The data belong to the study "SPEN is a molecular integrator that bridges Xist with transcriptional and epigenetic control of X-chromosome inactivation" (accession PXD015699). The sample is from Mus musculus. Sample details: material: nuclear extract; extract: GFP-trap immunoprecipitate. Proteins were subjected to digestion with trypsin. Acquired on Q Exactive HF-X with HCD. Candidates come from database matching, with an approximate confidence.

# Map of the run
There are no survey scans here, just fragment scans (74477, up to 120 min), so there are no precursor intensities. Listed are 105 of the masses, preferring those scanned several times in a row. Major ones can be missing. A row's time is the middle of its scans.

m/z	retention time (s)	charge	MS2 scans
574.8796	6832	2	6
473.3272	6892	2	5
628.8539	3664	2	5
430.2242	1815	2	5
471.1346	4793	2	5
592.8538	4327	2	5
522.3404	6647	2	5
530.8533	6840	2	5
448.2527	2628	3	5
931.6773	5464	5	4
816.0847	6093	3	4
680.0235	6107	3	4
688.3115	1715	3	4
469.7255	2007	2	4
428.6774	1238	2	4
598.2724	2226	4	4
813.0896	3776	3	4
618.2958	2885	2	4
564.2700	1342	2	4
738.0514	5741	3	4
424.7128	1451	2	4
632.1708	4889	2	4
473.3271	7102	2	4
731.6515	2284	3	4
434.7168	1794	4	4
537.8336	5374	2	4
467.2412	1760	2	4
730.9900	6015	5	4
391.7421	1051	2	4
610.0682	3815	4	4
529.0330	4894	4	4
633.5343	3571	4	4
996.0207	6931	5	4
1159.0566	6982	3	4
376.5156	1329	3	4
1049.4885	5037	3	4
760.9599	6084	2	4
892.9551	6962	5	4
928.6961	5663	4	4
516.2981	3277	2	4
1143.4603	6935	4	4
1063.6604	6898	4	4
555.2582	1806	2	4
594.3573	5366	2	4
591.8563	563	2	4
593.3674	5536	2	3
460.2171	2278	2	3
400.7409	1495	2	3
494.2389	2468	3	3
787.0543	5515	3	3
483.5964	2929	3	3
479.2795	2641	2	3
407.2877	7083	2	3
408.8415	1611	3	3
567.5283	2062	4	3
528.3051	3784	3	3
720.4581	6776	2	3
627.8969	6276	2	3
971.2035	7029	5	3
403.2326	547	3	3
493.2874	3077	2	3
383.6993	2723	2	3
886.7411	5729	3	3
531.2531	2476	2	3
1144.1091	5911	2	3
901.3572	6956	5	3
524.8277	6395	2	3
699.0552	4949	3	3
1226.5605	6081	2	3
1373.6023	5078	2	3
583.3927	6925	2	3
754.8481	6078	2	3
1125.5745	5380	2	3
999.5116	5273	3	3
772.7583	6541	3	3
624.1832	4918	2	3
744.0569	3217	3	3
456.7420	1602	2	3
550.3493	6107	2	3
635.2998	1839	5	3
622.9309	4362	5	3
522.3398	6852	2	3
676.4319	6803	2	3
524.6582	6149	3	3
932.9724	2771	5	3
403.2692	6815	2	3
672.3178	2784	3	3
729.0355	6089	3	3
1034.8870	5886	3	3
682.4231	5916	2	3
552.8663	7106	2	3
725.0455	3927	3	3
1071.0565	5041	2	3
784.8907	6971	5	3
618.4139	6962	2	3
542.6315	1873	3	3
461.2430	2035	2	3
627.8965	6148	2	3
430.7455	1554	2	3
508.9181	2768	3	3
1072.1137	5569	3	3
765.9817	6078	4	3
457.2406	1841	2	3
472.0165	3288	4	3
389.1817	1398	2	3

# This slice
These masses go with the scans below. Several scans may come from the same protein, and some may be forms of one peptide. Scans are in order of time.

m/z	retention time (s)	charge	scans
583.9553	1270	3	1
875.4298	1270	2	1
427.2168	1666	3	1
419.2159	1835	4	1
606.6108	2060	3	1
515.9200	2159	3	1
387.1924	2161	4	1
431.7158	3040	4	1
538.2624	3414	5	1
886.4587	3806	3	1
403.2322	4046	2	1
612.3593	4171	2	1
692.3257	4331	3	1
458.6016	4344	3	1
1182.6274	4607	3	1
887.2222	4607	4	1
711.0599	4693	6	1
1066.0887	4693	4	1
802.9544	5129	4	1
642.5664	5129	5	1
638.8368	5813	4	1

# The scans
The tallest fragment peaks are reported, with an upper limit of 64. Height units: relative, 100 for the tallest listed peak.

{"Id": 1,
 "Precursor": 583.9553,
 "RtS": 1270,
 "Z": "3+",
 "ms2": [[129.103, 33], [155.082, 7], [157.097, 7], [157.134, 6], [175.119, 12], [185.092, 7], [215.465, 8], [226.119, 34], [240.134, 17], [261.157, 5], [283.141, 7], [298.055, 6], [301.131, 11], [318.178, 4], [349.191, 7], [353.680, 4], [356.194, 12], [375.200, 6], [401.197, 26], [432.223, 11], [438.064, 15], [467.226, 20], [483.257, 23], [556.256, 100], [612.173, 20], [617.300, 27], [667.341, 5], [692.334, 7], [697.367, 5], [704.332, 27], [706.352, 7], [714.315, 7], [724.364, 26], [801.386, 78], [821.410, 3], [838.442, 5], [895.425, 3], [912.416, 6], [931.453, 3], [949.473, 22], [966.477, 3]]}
Potential peptides:
  KEPQPSGPQPSGGAGGGGGK [0.99]
Assigned peaks:
y1-H2O	129.103
int. GP	155.082
int. PS-CO	157.097
int. PS	185.092
int. PQ	226.119
b2-H2O	240.134
y3	261.157
int. GPQ	283.141
y4	318.178
b7-H2O++	353.680
y5	375.200
y11++	401.197
y6	432.223
int. PQPSG	467.226
b4	483.257
y9	617.300
b6	667.341
y10	704.332
b7-H2O	706.352
b7	724.364
y11	801.386
b8	821.410
y12-NH3	912.416
b9	949.473

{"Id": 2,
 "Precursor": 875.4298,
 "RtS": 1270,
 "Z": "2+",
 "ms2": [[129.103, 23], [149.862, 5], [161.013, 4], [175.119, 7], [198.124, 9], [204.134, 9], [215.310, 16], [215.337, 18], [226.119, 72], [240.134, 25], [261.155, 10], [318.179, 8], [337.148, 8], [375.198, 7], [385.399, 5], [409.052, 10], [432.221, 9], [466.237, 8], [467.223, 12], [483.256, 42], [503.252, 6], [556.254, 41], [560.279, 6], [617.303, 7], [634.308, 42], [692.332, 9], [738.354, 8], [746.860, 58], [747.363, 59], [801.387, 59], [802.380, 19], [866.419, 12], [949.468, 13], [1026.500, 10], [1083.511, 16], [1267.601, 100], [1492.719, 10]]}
Same neutral mass as scan 1, in a different charge state and at about the same time. Recurring here: that scan's b4, b9, y3, y4, y5, y6, y9 and y11.
Potential peptides:
  KEPQPSGPQPSGGAGGGGGK [0.99]
Assigned peaks:
y1-H2O	129.103
int. PQ-CO	198.124
y2	204.134
int. PQ	226.119
b2-H2O	240.134
y3	261.155
y4	318.179
y5	375.198
y6	432.221
b4-NH3	466.237
int. PQPSG	467.223
b4	483.256
y7	503.252
y8	560.279
y9	617.303
y16++	634.308
y18-NH3++	738.354
y18++	746.860
y18++ iso1	747.363
y11	801.387
b19++	802.380
prec-H2O++	866.419
b9	949.468
y13	1026.500
y14	1083.511
y16	1267.601
y18	1492.719

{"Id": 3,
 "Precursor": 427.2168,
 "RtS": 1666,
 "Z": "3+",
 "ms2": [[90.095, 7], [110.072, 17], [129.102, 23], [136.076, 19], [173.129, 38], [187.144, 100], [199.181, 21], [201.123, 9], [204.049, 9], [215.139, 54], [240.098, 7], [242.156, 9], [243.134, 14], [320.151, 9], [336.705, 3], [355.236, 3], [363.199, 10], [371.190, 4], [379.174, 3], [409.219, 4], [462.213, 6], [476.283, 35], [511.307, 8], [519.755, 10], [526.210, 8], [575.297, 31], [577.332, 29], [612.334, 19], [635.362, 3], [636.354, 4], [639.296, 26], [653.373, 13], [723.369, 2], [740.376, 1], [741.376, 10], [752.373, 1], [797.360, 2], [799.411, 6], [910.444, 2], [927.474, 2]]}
Potential peptides: unknown

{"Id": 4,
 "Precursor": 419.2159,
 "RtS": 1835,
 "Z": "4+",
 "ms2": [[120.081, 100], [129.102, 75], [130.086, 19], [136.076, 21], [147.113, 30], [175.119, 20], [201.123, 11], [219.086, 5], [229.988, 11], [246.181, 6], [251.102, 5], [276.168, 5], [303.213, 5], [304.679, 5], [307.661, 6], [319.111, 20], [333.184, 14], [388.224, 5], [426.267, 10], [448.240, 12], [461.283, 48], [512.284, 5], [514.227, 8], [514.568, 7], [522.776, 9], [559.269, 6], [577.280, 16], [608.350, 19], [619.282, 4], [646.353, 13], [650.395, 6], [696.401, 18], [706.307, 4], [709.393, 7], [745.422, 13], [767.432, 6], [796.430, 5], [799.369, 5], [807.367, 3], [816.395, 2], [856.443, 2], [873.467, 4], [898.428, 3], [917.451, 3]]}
Potential peptides:
  MKARDEFSTFGTRK [0.90]
Assigned peaks:
immonium F	120.081
y1-H2O	129.102
y1-NH3	130.086
y1	147.113
y2	303.213
y5++	304.679
y4	461.283
y5	608.350
y6	709.393
y7	796.430

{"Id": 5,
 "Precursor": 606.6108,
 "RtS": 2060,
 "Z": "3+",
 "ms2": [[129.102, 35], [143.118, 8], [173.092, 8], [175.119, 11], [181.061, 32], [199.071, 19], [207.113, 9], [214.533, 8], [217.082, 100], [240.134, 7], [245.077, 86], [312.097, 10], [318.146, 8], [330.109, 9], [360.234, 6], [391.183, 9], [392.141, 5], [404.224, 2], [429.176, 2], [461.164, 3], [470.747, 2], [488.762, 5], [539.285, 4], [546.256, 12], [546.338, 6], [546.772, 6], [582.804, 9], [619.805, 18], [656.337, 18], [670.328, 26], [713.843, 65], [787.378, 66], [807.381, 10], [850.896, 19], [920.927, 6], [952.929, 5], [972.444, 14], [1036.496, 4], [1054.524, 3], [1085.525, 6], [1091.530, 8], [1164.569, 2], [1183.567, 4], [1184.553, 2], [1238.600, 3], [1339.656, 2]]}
Potential peptides:
  DEFSTFGTRKEEKED [0.90]
Assigned peaks:
a2	217.082
b2	245.077
y3	391.183
b3	392.141
b4-H2O	461.164
y10++	619.805
y11++	670.328
y12++	713.843
y13++	787.378
y9	1091.530
y10	1238.600
y11	1339.656

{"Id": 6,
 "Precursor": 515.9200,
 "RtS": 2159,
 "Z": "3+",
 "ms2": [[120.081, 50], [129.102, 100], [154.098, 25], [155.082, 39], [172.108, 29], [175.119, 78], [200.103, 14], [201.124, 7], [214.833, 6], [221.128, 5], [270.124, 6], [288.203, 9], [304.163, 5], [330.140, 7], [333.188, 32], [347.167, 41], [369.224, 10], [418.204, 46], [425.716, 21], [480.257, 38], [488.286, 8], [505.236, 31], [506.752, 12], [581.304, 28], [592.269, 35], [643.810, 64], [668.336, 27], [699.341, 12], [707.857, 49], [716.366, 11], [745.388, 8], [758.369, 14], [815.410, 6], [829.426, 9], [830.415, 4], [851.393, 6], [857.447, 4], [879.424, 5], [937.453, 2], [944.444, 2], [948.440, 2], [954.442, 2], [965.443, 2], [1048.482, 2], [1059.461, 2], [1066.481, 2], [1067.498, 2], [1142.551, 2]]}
Against scan 4, the neutral mass is about 128.10 Da lighter. Shifted by that mass: scan 4's y2 to 175.119 (y1 here), y4 to 333.188 (y3 here), y5 to 480.257 (y4 here), y6 to 581.304 (y5 here), y7 to 668.336 (y6 here).
Potential peptides:
  MKARDEFSTFGTR [0.99]
Assigned peaks:
immonium F	120.081
y1	175.119
y3	333.188
y4	480.257
y5	581.304
y11++	643.810
y6	668.336
y12-NH3++	699.341
y12++	707.857
y7	815.410
a8	937.453
y8	944.444
b8	965.443
b9-H2O	1048.482
y9	1059.461

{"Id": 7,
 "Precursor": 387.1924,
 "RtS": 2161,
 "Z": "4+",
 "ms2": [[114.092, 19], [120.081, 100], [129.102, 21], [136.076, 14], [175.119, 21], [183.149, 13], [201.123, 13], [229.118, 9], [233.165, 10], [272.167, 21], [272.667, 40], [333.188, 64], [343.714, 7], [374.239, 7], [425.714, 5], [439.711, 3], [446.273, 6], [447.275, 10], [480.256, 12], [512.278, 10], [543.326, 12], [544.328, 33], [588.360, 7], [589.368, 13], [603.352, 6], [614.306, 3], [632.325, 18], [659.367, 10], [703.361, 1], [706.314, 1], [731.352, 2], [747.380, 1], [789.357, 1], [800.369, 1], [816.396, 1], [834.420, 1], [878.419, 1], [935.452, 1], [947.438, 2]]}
The same neutral mass as scan 6, in a different charge state and at about the same time. Recurring here: scan 6's y1, y3 and y4.
Potential peptides:
  MKARDEFSTFGTR [0.90]
Assigned peaks:
immonium F	120.081
y1	175.119
y3	333.188
b7++	439.711
y4	480.256
b6	731.352
b7	878.419
b8-H2O	947.438

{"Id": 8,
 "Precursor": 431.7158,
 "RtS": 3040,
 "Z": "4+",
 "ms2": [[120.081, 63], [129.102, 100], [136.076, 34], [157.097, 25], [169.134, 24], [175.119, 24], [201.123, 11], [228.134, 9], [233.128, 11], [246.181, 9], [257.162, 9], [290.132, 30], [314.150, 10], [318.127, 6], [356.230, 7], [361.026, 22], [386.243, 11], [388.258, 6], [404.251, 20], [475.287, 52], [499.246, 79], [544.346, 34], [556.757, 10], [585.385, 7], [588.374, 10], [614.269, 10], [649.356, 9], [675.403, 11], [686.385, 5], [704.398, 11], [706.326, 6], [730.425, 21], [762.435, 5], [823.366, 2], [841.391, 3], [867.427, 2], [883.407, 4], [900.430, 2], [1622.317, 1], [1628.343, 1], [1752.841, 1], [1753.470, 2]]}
Potential peptides:
  GVGVALDDPYENYRR [0.99]
Assigned peaks:
a2	129.102
immonium Y	136.076
b2	157.097
y1	175.119
int. GVA	228.134
y7++	499.246
y8++	556.757
y9++	614.269
y11++	706.326
int. PYENYR	823.366
y6-NH3	883.407
y6	900.430

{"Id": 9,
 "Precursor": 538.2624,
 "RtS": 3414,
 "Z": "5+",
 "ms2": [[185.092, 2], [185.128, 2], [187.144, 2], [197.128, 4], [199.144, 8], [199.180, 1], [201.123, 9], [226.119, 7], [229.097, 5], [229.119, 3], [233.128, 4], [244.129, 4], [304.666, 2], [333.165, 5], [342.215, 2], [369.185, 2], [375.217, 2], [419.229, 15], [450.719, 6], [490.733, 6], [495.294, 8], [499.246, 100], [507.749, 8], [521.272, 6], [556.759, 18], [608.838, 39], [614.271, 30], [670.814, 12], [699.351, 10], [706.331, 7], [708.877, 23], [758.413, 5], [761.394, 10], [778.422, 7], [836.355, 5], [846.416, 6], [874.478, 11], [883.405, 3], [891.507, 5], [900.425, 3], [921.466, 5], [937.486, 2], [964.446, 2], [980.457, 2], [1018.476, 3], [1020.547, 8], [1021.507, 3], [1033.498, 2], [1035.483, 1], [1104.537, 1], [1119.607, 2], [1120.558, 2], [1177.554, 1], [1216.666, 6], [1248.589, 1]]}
Against scan 8, the neutral mass is about 963.44 Da heavier. Recurring here: scan 8's y6, y7++, y8++, y9++ and y11++.
Potential peptides:
  DKWDQYKGVGVALDDPYENYRR [0.99]
Assigned peaks:
int. AL	185.128
int. LD-CO	201.123
b2-H2O	226.119
int. LD	229.119
b2	244.129
y4++	304.666
y7+++	333.165
int. KGVG	342.215
y5++	369.185
y6++	450.719
y7-NH3++	490.733
y7++	499.246
y8++	556.759
y9++	614.271
y10++	670.814
y11++	706.331
b6	836.355
y6-NH3	883.405
y6	900.425
b7	964.446
y7-NH3	980.457
b10	1177.554
Likely co-fragmented peptide: VVAEPVELAQEFRK, charge 3, m/z 538.97; its peaks: b2 199.144, y6 778.422, y7 891.507, y8 1020.547, y9 1119.607, y10 1216.666

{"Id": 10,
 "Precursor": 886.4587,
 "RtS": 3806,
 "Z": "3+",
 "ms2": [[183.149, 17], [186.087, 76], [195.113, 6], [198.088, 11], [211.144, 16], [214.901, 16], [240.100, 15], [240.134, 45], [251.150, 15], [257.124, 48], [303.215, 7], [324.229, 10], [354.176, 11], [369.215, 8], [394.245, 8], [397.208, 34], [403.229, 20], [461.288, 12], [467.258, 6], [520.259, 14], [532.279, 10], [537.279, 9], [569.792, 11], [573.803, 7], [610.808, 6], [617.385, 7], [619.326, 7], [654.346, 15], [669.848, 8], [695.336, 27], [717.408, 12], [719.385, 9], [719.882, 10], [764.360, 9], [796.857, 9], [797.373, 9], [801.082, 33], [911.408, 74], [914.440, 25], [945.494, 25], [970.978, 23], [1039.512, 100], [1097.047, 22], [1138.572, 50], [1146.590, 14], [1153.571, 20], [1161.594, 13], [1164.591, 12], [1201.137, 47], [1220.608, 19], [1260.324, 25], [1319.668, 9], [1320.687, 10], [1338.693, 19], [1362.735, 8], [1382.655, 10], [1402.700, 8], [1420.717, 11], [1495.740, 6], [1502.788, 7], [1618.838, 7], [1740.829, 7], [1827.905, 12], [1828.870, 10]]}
Potential peptides:
  NAAPILHLSGMDVTVVKTDYEGQAK [0.99]
Assigned peaks:
int. PI-CO	183.149
b2	186.087
int. PI	211.144
b3-NH3	240.100
int. AAP	240.134
int. LH	251.150
b3	257.124
int. PIL	324.229
b4	354.176
y4	403.229
int. PILH	461.288
b5	467.258
y9++	520.259
y5	532.279
y10++	569.792
b12++	610.808
y11++	619.326
y12++	669.848
y6	695.336
b7	717.408
y13++	719.385
y13++ iso1	719.882
y22+++	801.082
y8	911.408
y17++	914.440
y18++	970.978
y9	1039.512
y10	1138.572
y22++	1201.137
b12	1220.608
b13	1319.668
y12-H2O	1320.687
y12	1338.693
b14-H2O	1402.700
b14	1420.717
b15-NH3	1502.788
b16	1618.838
y16	1740.829
y17	1827.905

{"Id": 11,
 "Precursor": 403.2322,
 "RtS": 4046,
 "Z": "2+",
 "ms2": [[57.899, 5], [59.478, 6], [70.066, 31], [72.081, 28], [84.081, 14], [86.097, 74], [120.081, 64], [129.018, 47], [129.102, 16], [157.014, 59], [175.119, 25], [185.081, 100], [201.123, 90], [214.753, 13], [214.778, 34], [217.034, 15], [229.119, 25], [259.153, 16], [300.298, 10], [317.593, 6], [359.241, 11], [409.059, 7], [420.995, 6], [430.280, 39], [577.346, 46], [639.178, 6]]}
Potential peptides:
  DLFALAR [0.75]
Assigned peaks:
immonium L/I	86.097
immonium F	120.081
y1	175.119
a2	201.123
b2	229.119
y3	359.241
y4	430.280
y5	577.346

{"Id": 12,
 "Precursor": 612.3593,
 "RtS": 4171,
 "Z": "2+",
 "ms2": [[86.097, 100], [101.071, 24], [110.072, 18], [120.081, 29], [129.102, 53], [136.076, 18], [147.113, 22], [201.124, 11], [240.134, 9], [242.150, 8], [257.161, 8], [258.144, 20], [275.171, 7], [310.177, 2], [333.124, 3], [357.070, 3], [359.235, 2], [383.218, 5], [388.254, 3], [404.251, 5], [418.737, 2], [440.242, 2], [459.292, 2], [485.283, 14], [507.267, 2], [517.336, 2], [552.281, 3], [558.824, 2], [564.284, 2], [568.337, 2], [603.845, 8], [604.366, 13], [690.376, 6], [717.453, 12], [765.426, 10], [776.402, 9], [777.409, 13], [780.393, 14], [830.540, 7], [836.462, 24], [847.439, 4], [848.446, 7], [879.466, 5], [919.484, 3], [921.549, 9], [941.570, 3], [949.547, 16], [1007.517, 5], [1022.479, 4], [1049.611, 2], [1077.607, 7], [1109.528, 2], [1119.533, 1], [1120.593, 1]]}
Potential peptides:
  [-17.0265]-QARELLAALQK [0.90]
Assigned peaks:
immonium L/I	86.097
immonium Q	101.071
y1-H2O	129.102
y1	147.113
y2-H2O	257.161
y2-NH3	258.144
y2	275.171
b7++	383.218
y3	388.254
b8++	418.737
y4	459.292
b5-NH3	564.284
prec-NH3++	603.845
b7	765.426
b8	836.462
a9	921.549
b9	949.547
a10	1049.611
b10	1077.607
Likely co-fragmented peptide: KEFFLDVQILSLKEK, charge 3, m/z 613.02; its peaks: y3 404.251, y4 517.336, b4 552.281, y5 604.366, y6 717.453, b6 780.393, y7 830.540, b7 879.466, b8 1007.517

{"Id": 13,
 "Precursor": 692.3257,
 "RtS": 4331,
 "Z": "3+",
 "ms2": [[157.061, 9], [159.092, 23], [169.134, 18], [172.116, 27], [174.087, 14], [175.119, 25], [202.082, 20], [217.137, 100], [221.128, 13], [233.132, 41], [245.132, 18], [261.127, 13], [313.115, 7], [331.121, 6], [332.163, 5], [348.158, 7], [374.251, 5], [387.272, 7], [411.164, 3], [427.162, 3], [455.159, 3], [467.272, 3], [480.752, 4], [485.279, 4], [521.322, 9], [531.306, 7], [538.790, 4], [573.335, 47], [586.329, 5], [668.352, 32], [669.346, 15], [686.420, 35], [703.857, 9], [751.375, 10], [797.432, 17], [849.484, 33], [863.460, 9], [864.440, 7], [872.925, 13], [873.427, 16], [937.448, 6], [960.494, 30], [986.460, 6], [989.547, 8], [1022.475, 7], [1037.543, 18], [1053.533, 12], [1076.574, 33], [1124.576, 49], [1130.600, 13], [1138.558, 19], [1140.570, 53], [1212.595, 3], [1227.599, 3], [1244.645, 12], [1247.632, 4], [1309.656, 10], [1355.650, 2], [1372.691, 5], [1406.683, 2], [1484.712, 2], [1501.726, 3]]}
Potential peptides:
  NSEGWEQNGLYEFFRAK [0.99]
Assigned peaks:
immonium W	159.092
a2	174.087
b2	202.082
b3-H2O	313.115
b3	331.121
y3	374.251
y7++	480.752
y4	521.322
y12++	751.375
y6	797.432
y14++	872.925
y14++ iso1	873.427
y15++	937.448
y7	960.494
y9	1130.600
y10	1244.645
y11	1372.691
y12-NH3	1484.712

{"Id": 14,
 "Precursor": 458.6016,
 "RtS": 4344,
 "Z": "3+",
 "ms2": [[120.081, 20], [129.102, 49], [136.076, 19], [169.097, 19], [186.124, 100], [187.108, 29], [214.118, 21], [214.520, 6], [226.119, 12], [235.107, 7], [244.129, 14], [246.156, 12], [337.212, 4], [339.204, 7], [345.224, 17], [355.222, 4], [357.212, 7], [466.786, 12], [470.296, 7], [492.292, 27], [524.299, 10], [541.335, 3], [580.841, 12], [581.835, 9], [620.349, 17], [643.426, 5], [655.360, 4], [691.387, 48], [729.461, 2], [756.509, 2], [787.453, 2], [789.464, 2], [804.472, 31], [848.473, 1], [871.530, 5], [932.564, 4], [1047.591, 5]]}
Potential peptides:
  NVIDKLAQFVAR [0.99]
Assigned peaks:
immonium F	120.081
a2	186.124
b2	214.118
int. DK	244.129
y2	246.156
y3	345.224
int. IDK	357.212
y8++	466.786
int. IDKL	470.296
y4	492.292
y9++	524.299
y10++	580.841
y5	620.349
y6	691.387
y7	804.472
y8	932.564
y9	1047.591

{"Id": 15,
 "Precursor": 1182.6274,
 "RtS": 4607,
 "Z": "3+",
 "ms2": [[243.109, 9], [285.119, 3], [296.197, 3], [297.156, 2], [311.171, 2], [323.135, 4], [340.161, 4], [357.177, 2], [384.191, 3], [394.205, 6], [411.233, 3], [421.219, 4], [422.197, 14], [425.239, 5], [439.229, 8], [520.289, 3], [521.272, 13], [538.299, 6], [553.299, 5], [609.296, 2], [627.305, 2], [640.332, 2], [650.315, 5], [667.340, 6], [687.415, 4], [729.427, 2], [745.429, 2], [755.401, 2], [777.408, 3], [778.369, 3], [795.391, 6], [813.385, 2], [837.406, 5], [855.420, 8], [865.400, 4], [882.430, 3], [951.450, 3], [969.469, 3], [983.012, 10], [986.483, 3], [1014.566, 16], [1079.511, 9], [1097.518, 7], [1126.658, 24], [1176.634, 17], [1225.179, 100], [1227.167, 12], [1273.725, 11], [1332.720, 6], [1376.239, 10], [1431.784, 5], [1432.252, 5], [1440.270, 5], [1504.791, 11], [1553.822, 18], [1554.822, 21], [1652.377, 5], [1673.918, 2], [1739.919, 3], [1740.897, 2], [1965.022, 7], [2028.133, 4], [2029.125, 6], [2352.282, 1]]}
Potential peptides:
  QNPVVEQSSQPPGGLPSNQLSKFPTQISLAQLR [0.90]
Assigned peaks:
b2	243.109
int. PVV	296.197
int. NPV	311.171
b3-NH3	323.135
b3	340.161
int. VEQ	357.177
a4	411.233
b4-H2O	421.219
b4-NH3	422.197
int. PVVE	425.239
b4	439.229
b5-H2O	520.289
b5-NH3	521.272
b5	538.299
int. PVVEQ	553.299
int. PSNQLS	627.305
int. PVVEQS	640.332
b6-NH3	650.315
b6	667.340
y6	687.415
b7-NH3	778.369
b7	795.391
b8-NH3	865.400
b8	882.430
b9-H2O	951.450
b9	969.469
y18++	1014.566
b10-H2O	1079.511
b10	1097.518
y10	1126.658
y23++	1225.179
y11	1273.725
y25++	1332.720
y26++	1376.239
y27++	1440.270
y28++	1504.791
y31++	1652.377
y18	2028.133
y18 iso1	2029.125
y22	2352.282

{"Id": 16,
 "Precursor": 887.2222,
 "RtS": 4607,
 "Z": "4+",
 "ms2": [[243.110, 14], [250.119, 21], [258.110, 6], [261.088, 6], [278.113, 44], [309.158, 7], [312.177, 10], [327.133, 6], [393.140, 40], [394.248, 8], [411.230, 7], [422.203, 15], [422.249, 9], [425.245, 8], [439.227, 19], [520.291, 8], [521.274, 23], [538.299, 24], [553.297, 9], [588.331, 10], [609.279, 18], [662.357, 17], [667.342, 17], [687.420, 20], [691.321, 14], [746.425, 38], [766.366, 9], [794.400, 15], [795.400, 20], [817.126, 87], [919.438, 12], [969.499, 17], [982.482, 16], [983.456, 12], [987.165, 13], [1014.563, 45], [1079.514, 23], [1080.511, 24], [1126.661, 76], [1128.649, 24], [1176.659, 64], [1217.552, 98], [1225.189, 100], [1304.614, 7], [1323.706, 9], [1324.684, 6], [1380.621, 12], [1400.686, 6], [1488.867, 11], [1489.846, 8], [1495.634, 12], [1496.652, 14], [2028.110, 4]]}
Same neutral mass as scan 15, at another charge and at about the same time. Recurring here: that scan's b5, b6, b7, y6, y10, y18, y18++ and y23++.
Potential peptides:
  QNPVVEQSSQPPGGLPSNQLSKFPTQISLAQLR [0.90]
Assigned peaks:
b2	243.110
int. EQ	258.110
int. PPGG	309.158
b4-NH3	422.203
b4	439.227
b5-H2O	520.291
b5-NH3	521.274
b5	538.299
int. PVVEQ	553.297
b6	667.342
y6	687.420
b7	795.400
y23+++	817.126
y18++	1014.563
b10-H2O	1079.514
b10-NH3	1080.511
y10	1126.661
y22++	1176.659
y23++	1225.189
y13	1488.867
y18	2028.110

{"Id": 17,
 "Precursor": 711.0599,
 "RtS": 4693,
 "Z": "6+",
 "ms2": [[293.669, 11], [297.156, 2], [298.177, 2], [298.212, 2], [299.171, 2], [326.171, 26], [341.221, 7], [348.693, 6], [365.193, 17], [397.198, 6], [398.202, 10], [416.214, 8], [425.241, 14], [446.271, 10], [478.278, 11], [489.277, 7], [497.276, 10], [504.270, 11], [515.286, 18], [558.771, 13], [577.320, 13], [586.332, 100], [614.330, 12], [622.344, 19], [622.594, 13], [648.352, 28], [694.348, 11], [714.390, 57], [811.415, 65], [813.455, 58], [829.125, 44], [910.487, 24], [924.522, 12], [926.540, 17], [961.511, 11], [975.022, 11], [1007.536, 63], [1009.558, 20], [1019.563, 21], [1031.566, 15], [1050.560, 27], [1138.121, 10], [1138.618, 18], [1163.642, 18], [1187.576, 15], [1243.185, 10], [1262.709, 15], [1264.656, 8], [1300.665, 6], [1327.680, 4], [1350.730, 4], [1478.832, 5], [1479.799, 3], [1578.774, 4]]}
Potential peptides:
  VQHITDATLAIVKGETVPLDVLQIKGEKEQPVYAMTGLR [0.90]
Assigned peaks:
int. TVP	298.177
int. LAI	298.212
int. PLD	326.171
int. VLQ	341.221
b3	365.193
y7-H2O++	397.198
int. KGET	416.214
int. VPLD	425.241
y4	446.271
b4	478.278
y9++	504.270
y5	577.320
y6	648.352
b6	694.348
y7	811.415
y22+++	829.125
y8	910.487
b9-H2O	961.511
y9	1007.536
b10	1050.560
y20++	1138.121
y20++ iso1	1138.618
b11	1163.642
y22++	1243.185
b12	1262.709
y11	1264.656
y14	1578.774

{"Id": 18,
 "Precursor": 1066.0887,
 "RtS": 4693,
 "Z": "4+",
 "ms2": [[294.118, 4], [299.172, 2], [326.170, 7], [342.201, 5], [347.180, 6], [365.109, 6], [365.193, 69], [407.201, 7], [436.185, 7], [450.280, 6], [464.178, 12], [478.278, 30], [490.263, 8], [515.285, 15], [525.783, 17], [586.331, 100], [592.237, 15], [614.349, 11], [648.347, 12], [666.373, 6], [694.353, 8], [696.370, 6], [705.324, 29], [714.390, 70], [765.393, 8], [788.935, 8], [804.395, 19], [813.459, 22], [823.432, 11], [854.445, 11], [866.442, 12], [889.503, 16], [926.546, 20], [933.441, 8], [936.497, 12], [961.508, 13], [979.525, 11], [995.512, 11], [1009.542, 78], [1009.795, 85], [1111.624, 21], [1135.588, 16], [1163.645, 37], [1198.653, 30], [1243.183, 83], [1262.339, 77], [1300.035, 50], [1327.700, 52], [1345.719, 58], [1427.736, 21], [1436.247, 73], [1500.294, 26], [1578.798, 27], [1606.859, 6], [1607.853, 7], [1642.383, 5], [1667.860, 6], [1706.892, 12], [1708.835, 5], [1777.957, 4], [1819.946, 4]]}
Same neutral mass as scan 17, at another charge and at about the same time. Shared peaks include that scan's b3, b4, b6, b11, y6, y14 and y22++.
Potential peptides:
  VQHITDATLAIVKGETVPLDVLQIKGEKEQPVYAMTGLR [0.90]
Assigned peaks:
int. PLD	326.170
b3-H2O	347.180
b3	365.193
a4	450.280
b4	478.278
b9++	490.263
b10++	525.783
y6	648.347
b6	694.353
b7	765.393
b15++	788.935
b8	866.442
b9-H2O	961.508
b9	979.525
y10	1135.588
b11	1163.645
y22++	1243.183
y26-NH3++	1427.736
y26++	1436.247
y27++	1500.294
y14	1578.798
y15	1706.892
y16	1819.946

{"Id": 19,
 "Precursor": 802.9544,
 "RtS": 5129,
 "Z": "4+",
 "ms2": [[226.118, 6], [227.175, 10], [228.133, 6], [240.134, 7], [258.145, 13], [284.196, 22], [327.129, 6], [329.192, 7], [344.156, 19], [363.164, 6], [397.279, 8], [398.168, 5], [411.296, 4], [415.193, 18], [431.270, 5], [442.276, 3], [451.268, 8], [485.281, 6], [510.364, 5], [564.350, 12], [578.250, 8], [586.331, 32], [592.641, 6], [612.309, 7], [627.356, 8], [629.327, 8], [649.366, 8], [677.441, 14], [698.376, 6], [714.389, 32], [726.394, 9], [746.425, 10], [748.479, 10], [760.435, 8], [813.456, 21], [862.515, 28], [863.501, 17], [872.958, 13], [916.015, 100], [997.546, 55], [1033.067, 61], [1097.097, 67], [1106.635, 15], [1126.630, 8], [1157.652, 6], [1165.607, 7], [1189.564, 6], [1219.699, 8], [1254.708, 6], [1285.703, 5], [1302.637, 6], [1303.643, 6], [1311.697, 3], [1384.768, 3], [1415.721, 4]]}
Potential peptides:
  VALLLLEKEVLDKNDMVQLLGPRPFTEK [0.90]
Assigned peaks:
y2-H2O	258.145
b3	284.196
b4	397.279
b5	510.364
b23+++	863.501
y15++	872.958
y10	1157.652
y11	1285.703
y12	1384.768

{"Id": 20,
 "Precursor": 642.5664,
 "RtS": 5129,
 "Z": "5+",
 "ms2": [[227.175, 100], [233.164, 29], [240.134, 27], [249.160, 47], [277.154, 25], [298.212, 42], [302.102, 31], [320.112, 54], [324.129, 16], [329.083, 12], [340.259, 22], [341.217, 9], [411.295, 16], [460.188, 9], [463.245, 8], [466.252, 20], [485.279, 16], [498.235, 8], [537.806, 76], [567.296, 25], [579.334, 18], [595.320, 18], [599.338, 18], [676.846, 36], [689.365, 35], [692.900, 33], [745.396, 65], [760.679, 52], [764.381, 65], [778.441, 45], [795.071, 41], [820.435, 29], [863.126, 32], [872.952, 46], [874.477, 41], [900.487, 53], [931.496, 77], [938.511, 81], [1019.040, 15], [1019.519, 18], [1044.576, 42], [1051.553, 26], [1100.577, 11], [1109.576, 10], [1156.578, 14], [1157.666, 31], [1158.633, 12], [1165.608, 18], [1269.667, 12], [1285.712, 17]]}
Same neutral mass as scan 19, at another charge and at about the same time. The peaks in common include scan 19's y10, y11 and y15++.
Potential peptides:
  VALLLLEKEVLDKNDMVQLLGPRPFTEK [0.90]
Assigned peaks:
int. ALL	298.212
int. LLL	340.259
int. VQL	341.217
int. ALLL	411.295
y8++	466.252
y10++	579.334
y12++	692.900
y15++	872.952
y7	874.477
y23+++	900.487
y8	931.496
y9	1044.576
y19++	1100.577
y10	1157.666
y11	1285.712

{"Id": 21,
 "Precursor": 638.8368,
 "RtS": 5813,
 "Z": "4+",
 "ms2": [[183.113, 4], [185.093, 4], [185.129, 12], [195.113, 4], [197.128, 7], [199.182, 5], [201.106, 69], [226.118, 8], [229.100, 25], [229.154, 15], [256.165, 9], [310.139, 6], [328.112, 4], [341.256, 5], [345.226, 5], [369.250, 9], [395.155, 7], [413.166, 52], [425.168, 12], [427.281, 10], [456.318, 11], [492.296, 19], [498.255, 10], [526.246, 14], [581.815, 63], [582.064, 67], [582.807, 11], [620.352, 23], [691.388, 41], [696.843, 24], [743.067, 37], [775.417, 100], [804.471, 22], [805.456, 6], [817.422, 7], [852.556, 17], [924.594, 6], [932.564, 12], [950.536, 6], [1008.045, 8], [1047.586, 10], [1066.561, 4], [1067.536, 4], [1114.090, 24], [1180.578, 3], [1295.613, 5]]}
Against scan 14, this peptide measures about 1178.54 Da heavier. The peaks in common include that scan's y3, y4, y5, y6, y7, y8 and y9.
Potential peptides:
  PMPPDDQELRNVIDKLAQFVAR [0.99]
Assigned peaks:
int. LA	185.129
int. PP	195.113
a2	201.106
b2	229.100
int. PPD	310.139
int. PDD	328.112
y3	345.226
int. PPDD	425.168
y4	492.296
y20++++	581.815
y20++++ iso1	582.064
y5	620.352
y6	691.388
b12++	696.843
y19+++	743.067
y20+++	775.417
y7	804.471
y8	932.564
y16++	950.536
y17++	1008.045
y9	1047.586
y19++	1114.090

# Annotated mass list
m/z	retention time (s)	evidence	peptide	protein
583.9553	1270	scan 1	KEPQPSGPQPSGGAGGGGGK	Afg3l2
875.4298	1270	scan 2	KEPQPSGPQPSGGAGGGGGK	Afg3l2
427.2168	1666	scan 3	unknown	-
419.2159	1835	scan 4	MKARDEFSTFGTRK	Cherp
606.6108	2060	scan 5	DEFSTFGTRKEEKED	Cherp
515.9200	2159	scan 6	MKARDEFSTFGTR	Cherp
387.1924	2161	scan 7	MKARDEFSTFGTR	Cherp
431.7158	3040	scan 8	GVGVALDDPYENYRR	Cherp
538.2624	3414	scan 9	DKWDQYKGVGVALDDPYENYRR	Cherp
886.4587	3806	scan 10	NAAPILHLSGMDVTVVKTDYEGQAK	Agk
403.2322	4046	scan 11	DLFALAR (uncertain)	Afg3l2, if the peptide is right
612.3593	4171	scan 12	[-17.0265]-QARELLAALQK	Cherp
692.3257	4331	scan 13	NSEGWEQNGLYEFFRAK	Cherp
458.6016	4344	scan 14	NVIDKLAQFVAR	Cherp
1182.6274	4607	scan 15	QNPVVEQSSQPPGGLPSNQLSKFPTQISLAQLR	Trim24
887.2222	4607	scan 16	QNPVVEQSSQPPGGLPSNQLSKFPTQISLAQLR	Trim24
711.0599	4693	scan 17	VQHITDATLAIVKGETVPLDVLQIKGEKEQPVYAMTGLR	Agk
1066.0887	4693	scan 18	VQHITDATLAIVKGETVPLDVLQIKGEKEQPVYAMTGLR	Agk
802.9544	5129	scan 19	VALLLLEKEVLDKNDMVQLLGPRPFTEK	Afg3l2
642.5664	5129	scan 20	VALLLLEKEVLDKNDMVQLLGPRPFTEK	Afg3l2
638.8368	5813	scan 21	PMPPDDQELRNVIDKLAQFVAR	Cherp

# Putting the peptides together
- Scans 1, 2, 19 and 20: 2 peptides of Mitochondrial inner membrane m-AAA protease component AFG3L2 (Afg3l2, Q8JZQ2). These scans cover residues 97-116 and 725-752 of its 802 residues. Scan 11 may belong here too.
- Scans 4, 5, 6, 7, 8, 9, 12, 13, 14 and 21: 9 peptides of Calcium homeostasis endoplasmic reticulum protein (Cherp, Q8CGZ0). These scans cover residues 4-25, 229-239, 713-729, 887-908 and 918-936 of its 936 residues.
- Scans 10, 17 and 18: 2 peptides of Acylglycerol kinase, mitochondrial (Agk, Q9ESW4). These scans cover residues 83-107 and 172-210 of its 421 residues.